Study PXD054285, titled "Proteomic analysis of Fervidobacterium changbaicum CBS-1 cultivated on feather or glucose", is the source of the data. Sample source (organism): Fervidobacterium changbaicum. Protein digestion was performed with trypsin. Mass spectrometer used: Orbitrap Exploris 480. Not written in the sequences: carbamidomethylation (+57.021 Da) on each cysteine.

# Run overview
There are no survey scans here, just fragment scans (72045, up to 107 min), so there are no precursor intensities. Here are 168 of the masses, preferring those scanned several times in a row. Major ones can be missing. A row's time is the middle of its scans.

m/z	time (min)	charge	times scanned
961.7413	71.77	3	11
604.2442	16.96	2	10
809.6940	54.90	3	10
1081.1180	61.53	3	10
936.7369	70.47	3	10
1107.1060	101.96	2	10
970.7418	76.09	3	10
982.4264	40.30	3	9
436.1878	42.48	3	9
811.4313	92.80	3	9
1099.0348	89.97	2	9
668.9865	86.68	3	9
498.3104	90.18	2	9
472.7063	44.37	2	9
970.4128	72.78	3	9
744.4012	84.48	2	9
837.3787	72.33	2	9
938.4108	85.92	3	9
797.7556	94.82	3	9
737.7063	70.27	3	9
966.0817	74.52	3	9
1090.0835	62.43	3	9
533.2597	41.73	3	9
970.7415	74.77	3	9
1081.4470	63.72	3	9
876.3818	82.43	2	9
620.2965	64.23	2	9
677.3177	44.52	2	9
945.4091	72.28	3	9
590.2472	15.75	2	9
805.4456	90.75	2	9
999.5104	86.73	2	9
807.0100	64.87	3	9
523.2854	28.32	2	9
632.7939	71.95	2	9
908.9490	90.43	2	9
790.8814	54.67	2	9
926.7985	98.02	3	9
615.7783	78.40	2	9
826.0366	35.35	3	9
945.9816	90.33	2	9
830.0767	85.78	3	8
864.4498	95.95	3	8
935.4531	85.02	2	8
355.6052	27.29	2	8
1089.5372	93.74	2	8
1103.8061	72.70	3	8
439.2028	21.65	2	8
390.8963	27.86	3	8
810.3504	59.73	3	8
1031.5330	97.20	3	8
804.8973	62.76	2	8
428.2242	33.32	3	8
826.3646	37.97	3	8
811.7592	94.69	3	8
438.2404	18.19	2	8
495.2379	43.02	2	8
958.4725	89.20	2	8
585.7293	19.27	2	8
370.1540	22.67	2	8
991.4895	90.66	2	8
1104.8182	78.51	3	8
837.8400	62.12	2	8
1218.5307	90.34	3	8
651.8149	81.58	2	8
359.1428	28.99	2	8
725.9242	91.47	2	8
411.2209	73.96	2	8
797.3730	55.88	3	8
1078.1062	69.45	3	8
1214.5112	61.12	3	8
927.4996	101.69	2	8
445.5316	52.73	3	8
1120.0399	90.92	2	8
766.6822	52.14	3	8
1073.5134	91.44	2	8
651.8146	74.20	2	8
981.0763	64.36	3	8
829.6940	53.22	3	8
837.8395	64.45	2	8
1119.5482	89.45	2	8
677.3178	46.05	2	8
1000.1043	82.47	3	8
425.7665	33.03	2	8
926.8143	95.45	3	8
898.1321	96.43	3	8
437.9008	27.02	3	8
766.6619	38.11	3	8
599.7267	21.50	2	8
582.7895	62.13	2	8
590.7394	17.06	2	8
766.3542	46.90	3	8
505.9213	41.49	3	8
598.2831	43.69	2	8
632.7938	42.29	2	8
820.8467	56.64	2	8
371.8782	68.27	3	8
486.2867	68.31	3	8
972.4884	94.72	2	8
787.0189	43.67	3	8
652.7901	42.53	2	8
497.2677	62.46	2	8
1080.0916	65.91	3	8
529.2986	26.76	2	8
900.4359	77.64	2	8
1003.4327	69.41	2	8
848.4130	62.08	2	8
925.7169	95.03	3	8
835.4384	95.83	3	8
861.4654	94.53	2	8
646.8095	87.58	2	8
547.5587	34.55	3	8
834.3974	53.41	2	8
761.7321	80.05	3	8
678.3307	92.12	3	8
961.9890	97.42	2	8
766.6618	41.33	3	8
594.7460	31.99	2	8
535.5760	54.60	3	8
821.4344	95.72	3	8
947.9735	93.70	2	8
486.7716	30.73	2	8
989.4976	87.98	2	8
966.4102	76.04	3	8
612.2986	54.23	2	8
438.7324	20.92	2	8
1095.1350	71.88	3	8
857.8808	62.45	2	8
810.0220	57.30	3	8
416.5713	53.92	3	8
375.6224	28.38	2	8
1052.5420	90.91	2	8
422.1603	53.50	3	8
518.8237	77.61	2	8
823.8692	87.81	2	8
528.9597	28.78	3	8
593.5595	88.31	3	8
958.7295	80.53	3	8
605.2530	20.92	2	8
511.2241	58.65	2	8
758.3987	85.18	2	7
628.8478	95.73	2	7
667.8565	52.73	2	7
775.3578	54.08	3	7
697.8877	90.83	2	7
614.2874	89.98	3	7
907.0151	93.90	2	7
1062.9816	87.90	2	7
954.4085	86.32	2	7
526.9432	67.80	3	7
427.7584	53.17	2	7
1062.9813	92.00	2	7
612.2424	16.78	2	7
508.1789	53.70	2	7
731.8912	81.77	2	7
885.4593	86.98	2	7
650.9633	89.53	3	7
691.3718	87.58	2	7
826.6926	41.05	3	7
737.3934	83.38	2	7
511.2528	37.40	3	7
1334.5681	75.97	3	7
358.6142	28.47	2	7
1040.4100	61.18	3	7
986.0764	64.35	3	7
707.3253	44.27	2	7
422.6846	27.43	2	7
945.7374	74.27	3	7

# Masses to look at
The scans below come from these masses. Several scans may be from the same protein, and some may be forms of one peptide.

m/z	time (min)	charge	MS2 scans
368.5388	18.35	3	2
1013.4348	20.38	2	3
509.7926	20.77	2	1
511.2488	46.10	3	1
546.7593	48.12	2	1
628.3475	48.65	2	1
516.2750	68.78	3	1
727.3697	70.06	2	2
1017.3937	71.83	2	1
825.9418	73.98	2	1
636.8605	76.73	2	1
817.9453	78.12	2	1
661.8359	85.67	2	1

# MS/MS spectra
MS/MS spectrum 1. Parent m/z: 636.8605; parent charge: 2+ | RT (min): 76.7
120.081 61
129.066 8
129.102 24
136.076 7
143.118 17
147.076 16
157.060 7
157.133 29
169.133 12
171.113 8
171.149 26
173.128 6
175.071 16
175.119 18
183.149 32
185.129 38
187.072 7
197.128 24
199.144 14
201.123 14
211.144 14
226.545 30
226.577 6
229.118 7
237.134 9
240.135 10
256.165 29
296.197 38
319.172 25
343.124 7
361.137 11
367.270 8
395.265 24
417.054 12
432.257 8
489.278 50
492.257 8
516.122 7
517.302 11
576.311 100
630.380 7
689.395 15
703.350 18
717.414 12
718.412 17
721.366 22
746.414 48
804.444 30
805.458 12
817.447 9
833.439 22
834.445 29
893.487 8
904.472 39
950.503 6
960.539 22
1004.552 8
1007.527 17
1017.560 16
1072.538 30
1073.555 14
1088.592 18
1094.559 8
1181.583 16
Peaks accounted for: 157.133: a2, 175.119: y1, 185.129: b2, 256.165: b3, 718.412: y6, 833.439: y7, 904.472: y8, 1017.560: y9, 1088.592: y10
Ranking:
- ALALADSLELTR, 0.99
Likely interfering peptide: NPHVSSVILGVSSLEQLK/3 at m/z 636.36, with 517.302: y4, 630.380: y5, 717.414: y6, 721.366: b7, 804.444: y7, 834.445: b8, 960.539: y9, 1004.552: b10

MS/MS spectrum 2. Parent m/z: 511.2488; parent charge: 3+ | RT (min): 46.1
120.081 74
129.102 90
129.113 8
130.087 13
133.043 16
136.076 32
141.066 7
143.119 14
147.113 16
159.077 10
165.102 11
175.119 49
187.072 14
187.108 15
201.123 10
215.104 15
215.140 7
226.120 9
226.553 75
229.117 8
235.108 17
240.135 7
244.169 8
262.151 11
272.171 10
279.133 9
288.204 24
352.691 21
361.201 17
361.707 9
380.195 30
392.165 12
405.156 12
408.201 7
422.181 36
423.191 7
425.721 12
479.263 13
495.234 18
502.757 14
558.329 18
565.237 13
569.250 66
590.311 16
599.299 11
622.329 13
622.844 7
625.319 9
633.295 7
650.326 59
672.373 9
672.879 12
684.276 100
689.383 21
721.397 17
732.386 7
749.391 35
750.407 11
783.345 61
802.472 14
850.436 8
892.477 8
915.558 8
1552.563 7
Peaks accounted for: 120.081: Imm-F, 129.113: Imm-R, 133.043: Imm-C(cam), 175.119: y1, 187.108: VD-CO internal, 215.104: VD internal, 215.140: a2, 240.135: b4++, 262.151: y2, 380.195: b3, 405.156: y3-NH3, 408.201: HVNG internal, 422.181: y3, 479.263: b4, 569.250: y4, 622.329: a6, 633.295: b6-NH3, 650.326: b6, 684.276: y5, 721.397: a7, 749.391: b7, 783.345: y6
Ranking:
- IEHVNGVVDFCSR, 0.99

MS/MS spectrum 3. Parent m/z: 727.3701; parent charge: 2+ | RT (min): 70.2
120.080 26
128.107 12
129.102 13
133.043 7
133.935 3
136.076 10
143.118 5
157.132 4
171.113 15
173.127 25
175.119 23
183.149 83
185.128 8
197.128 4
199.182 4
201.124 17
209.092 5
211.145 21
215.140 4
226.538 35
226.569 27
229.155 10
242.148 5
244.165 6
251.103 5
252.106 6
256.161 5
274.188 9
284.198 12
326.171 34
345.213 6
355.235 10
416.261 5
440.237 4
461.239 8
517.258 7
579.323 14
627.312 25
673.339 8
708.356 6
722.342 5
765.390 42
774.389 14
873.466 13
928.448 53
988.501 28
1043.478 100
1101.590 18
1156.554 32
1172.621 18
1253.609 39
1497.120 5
Peaks accounted for: 136.076: Imm-Y, 173.127: a2, 175.119: y1, 183.149: PI-CO internal, 201.124: b2, 211.145: PI internal, 242.148: LQ internal, 326.171: PID internal, 416.261: y3, 579.323: y4, 627.312: y10++, 708.356: y5, 765.390: y6, 928.448: y7, 1043.478: y8, 1156.554: y9, 1253.609: y10
Ranking:
- VTPIDYGEYLQR, 0.99

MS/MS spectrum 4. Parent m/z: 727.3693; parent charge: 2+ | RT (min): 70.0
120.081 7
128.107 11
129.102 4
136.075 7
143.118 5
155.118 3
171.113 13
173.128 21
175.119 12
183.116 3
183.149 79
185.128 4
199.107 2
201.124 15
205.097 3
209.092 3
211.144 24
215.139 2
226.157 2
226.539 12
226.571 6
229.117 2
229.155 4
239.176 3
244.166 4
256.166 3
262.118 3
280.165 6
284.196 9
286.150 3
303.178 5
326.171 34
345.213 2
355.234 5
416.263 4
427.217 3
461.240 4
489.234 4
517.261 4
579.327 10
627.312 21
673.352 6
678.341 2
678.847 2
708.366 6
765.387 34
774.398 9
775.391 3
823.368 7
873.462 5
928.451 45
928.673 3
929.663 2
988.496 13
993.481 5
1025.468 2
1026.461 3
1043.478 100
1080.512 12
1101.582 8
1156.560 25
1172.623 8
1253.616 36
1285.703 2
The same precursor as scan 3 and at about the same time. The peaks in common include scan 3's y4, y5, y6, y7, y8, y9, y10 and y10++.
Peaks accounted for: 136.075: Imm-Y, 171.113: TP-CO internal, 173.128: a2, 175.119: y1, 183.149: PI-CO internal, 199.107: TP internal, 201.124: b2, 211.144: PI internal, 229.117: ID internal, 280.165: b3-H2O, 286.150: y2-NH3, 303.178: y2, 326.171: PID internal, 416.263: y3, 427.217: TPID internal, 489.234: PIDY internal, 579.327: y4, 627.312: y10++, 708.366: y5, 765.387: y6, 928.451: y7, 1025.468: y8-H2O, 1026.461: y8-NH3, 1043.478: y8, 1156.560: y9, 1253.616: y10
Ranking:
- VTPIDYGEYLQR, 0.99

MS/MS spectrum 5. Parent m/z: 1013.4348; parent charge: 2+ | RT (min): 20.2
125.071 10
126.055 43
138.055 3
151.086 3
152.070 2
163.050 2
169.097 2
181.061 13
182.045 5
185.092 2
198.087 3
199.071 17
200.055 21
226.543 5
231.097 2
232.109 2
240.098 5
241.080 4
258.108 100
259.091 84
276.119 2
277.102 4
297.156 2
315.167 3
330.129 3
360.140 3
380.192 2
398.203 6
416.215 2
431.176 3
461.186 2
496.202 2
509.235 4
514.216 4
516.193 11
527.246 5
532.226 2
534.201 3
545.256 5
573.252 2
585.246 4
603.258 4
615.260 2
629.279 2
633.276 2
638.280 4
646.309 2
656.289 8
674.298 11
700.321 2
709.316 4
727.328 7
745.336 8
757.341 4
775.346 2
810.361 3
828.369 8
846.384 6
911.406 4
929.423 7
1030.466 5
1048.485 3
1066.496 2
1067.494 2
Peaks accounted for: none
Ranking: none found

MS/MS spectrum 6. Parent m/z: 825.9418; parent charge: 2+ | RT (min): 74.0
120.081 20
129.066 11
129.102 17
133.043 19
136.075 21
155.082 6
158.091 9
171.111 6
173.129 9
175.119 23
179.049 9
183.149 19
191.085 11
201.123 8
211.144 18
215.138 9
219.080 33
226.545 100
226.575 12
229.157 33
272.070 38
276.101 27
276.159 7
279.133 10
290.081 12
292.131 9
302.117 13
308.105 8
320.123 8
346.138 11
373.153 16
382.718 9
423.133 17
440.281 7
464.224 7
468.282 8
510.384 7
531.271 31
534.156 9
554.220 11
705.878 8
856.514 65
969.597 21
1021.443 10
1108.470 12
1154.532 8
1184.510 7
Peaks accounted for: 129.102: y1-H2O, 136.075: Imm-Y, 155.082: b2-CH4SO, 191.085: a2, 219.080: b2, 276.159: y2, 292.131: a3, 302.117: b3-H2O, 320.123: b3, 373.153: b4-H2O, 468.282: PVTGI internal, 554.220: b5, 856.514: y8, 969.597: y9
Ranking:
- M(ox)ATAYQIPVTGIIEK, 0.90

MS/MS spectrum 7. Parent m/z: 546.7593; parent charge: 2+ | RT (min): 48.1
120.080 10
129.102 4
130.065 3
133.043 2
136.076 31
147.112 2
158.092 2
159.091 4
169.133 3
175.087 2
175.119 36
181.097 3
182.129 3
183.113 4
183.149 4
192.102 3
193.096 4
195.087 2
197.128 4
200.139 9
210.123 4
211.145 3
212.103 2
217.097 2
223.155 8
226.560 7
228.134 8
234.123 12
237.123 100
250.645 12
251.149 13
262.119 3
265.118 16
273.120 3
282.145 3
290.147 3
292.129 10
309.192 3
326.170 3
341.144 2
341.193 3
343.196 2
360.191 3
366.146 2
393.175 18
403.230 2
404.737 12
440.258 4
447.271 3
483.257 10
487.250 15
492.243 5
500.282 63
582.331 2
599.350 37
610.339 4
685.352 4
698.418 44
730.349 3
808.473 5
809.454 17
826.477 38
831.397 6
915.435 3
Peaks accounted for: 120.080: Imm-F, 129.102: y1-H2O, 147.112: y1, 159.091: Imm-W, 234.123: a2, 262.119: b2, 487.250: y4, 730.349: y6, 831.397: y7
Ranking:
- NFTGWPNEK, 0.90
Likely interfering peptide: TYQVVPIDR/2 at m/z 545.80, with 175.119: y1, 265.118: b2, 290.147: y2, 393.175: b3, 403.230: y3, 492.243: b4, 500.282: y4, 599.350: y5, 698.418: y6, 826.477: y7

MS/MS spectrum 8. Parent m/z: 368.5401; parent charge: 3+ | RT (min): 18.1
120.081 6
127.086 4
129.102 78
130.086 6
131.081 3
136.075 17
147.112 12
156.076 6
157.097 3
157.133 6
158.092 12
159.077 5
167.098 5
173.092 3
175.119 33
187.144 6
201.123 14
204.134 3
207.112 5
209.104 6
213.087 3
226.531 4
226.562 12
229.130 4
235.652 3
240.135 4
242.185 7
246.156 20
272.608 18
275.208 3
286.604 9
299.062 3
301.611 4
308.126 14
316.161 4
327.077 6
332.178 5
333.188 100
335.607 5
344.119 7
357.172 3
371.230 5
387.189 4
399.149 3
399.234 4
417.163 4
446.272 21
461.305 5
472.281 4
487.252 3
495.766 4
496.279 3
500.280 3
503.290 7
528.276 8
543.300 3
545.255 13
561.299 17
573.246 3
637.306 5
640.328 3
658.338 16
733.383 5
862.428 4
Peaks accounted for: 131.081: SA-CO internal, 158.092: y1-NH3, 159.077: SA internal, 167.098: y3++, 173.092: TA internal, 175.119: y1, 201.123: IS internal, 229.130: y2-NH3, 242.185: b2, 246.156: y2, 316.161: y3-NH3, 333.188: y3, 371.230: b3, 387.189: ADIS internal, 417.163: ETAD internal, 446.272: y4, 472.281: b4, 487.252: y9-NH3++, 495.766: y9++, 561.299: y5, 640.328: b6-H2O, 658.338: b6, 733.383: y7, 862.428: y8
Ranking:
- IKETADISAR, 0.99

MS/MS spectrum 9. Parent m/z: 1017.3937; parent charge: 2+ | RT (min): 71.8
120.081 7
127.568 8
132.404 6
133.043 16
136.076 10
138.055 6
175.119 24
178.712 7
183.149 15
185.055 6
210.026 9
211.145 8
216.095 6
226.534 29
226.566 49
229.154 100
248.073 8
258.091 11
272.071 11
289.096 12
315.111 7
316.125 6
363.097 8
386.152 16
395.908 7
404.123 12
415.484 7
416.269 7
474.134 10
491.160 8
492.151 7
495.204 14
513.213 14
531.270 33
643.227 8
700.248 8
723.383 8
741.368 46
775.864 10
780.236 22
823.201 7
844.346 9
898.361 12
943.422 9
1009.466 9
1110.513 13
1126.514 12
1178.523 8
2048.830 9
Peaks accounted for: none
Ranking: not identified

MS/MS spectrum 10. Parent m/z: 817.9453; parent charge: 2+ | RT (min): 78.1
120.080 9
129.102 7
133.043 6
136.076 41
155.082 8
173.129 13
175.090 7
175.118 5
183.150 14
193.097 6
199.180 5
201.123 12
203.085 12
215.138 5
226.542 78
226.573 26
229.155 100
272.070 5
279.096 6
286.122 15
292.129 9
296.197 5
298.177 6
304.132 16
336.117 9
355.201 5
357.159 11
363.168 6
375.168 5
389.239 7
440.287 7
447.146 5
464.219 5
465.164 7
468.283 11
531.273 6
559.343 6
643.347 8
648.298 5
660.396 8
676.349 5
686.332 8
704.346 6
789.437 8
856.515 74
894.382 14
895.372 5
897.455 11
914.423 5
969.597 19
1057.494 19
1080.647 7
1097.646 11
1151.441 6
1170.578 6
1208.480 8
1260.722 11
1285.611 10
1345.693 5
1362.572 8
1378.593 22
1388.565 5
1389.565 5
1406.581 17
Relative to scan 6, this peptide measures about 15.99 Da lighter. The peaks in common include scan 6's y8 and y9. Moved by the same mass: that scan's b2 to 203.085, b3 to 304.132.
Peaks accounted for: 129.102: y1-H2O, 136.076: Imm-Y, 175.090: a2, 203.085: b2, 286.122: b3-H2O, 298.177: PVT internal, 304.132: b3, 357.159: b4-H2O, 363.168: AYQ internal, 375.168: b4, 389.239: y3, 468.283: PVTGI internal, 559.343: y5, 660.396: y6, 856.515: y8, 969.597: y9, 1097.646: y10, 1260.722: y11
Ranking:
- MATAYQIPVTGIIEK, 0.99

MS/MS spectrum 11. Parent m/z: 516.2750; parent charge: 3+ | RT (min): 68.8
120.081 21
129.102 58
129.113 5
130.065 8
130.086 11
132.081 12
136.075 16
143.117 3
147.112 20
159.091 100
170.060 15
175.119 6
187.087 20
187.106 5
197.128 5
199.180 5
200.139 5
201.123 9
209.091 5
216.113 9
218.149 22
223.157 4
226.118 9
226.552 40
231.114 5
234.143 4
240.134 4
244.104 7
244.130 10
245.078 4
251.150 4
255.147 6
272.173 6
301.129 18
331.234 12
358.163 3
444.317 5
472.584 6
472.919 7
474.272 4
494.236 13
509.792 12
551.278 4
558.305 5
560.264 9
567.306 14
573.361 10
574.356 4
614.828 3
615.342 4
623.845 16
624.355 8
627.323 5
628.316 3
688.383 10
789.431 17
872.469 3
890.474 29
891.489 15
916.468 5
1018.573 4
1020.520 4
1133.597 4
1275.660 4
Peaks accounted for: 129.102: y1-H2O, 130.086: y1-NH3, 147.112: y1, 159.091: Imm-W, 200.139: y2-H2O, 201.123: y2-NH3, 218.149: y2, 244.130: DK internal, 245.078: DE internal, 301.129: b3, 331.234: y3, 444.317: y4, 509.792: y9++, 558.305: y10-H2O++, 567.306: y10++, 573.361: y5, 615.342: y11-NH3++, 623.845: y11++, 688.383: y6, 789.431: y7, 872.469: y8-H2O, 890.474: y8, 1018.573: y9, 1133.597: y10
Ranking:
- GGWIDKTTDELLAK, 0.99

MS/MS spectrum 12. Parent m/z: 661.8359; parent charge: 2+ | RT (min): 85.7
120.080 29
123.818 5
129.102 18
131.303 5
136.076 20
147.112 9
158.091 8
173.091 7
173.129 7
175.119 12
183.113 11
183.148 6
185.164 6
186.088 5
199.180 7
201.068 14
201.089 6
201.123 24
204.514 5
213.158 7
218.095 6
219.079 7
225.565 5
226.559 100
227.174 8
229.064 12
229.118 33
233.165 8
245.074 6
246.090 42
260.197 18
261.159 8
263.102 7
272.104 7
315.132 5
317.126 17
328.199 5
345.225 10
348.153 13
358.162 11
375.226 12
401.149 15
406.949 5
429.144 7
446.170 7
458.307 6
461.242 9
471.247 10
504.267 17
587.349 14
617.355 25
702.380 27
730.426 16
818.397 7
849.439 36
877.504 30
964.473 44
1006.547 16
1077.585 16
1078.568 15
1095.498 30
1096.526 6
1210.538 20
Peaks accounted for: 120.080: Imm-F, 129.102: y1-H2O, 147.112: y1, 218.095: a2, 229.064: b2-NH3, 246.090: b2, 260.197: y2, 315.132: NAE internal, 317.126: b3, 348.153: AEF internal, 358.162: IED internal, 375.226: y3, 429.144: b4-NH3, 446.170: b4, 461.242: AEFI internal, 471.247: IIED internal, 504.267: y4, 617.355: y5, 730.426: y6, 877.504: y7, 1006.547: y8, 1077.585: y9
Ranking:
- MNAEFIIEDLK, 0.99

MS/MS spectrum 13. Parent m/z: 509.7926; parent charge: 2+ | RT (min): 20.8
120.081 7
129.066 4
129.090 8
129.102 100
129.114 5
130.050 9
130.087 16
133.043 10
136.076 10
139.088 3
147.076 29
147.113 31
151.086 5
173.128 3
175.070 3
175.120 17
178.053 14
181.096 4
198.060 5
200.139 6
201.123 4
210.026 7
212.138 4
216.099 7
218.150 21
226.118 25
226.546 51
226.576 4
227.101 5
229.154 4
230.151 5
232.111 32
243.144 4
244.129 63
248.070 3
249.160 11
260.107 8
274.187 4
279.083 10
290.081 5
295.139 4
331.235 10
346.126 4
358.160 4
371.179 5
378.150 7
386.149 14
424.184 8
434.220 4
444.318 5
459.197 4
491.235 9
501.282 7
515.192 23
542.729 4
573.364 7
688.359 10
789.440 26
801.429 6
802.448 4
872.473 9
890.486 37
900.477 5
Against scan 11, the neutral mass is about 528.23 Da lighter. Recurring here: scan 11's y1, y2, y3, y4, y5, y7 and y8.
Peaks accounted for: 129.102: y1-H2O, 130.087: y1-NH3, 147.113: y1, 200.139: y2-H2O, 201.123: y2-NH3, 212.138: b2-H2O, 218.150: y2, 230.151: b2, 331.235: y3, 346.126: TDE internal, 358.160: DEL internal, 444.318: y4, 501.282: precursor-NH3++, 573.364: y5, 688.359: b6, 789.440: y7, 801.429: b7, 872.473: b8, 890.486: y8
Ranking:
- KTTDELLAK, 0.99

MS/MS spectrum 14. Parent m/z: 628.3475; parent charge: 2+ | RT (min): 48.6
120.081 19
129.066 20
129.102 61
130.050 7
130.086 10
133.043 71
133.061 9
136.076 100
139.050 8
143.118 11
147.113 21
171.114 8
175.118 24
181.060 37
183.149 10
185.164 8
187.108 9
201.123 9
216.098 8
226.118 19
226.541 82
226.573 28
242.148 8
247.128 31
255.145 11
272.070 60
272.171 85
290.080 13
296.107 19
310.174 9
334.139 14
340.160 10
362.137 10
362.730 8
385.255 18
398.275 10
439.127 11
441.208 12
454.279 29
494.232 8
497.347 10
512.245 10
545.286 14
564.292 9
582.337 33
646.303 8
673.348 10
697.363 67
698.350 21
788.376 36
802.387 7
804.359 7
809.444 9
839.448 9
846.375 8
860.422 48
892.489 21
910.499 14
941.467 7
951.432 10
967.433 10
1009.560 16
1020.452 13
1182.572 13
Peaks accounted for: none
Ranking: no peptide assigned

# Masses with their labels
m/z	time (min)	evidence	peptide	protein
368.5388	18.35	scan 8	IKETADISAR	ABC transporter substrate-binding protein (A0ABX5QQR4)
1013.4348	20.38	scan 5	not assigned	-
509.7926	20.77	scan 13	KTTDELLAK	ABC transporter substrate-binding protein (A0ABX5QQR4)
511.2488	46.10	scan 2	IEHVNGVVDFCSR	HD domain-containing protein (A0AAE5XB26)
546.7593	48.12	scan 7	NFTGWPNEK	ABC transporter substrate-binding protein (A0ABX5QQR4)
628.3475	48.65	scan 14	not assigned	-
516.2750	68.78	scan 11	GGWIDKTTDELLAK	ABC transporter substrate-binding protein (A0ABX5QQR4)
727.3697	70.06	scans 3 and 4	VTPIDYGEYLQR	ABC transporter substrate-binding protein (A0ABX5QQR4)
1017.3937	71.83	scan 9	not assigned	-
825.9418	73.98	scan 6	M(ox)ATAYQIPVTGIIEK	HD domain-containing protein (A0AAE5XB26)
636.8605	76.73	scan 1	ALALADSLELTR	HD domain-containing protein (A0AAE5XB26)
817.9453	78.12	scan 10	MATAYQIPVTGIIEK	HD domain-containing protein (A0AAE5XB26)
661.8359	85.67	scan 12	MNAEFIIEDLK	HD domain-containing protein (A0AAE5XB26)

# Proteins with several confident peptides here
- Scans 1, 2, 6, 10 and 12: 4 peptides of HD domain-containing protein (CBS1_02270, A0AAE5XB26). These scans cover residues 1-11, 23-35, 68-82 and 127-138 of its 192 residues.
- Scans 3, 4, 7, 8, 11 and 13: 5 peptides of ABC transporter substrate-binding protein (CBS1_02595, A0ABX5QQR4). These scans cover residues 391-402, 441-464 and 497-505 of its 529 residues.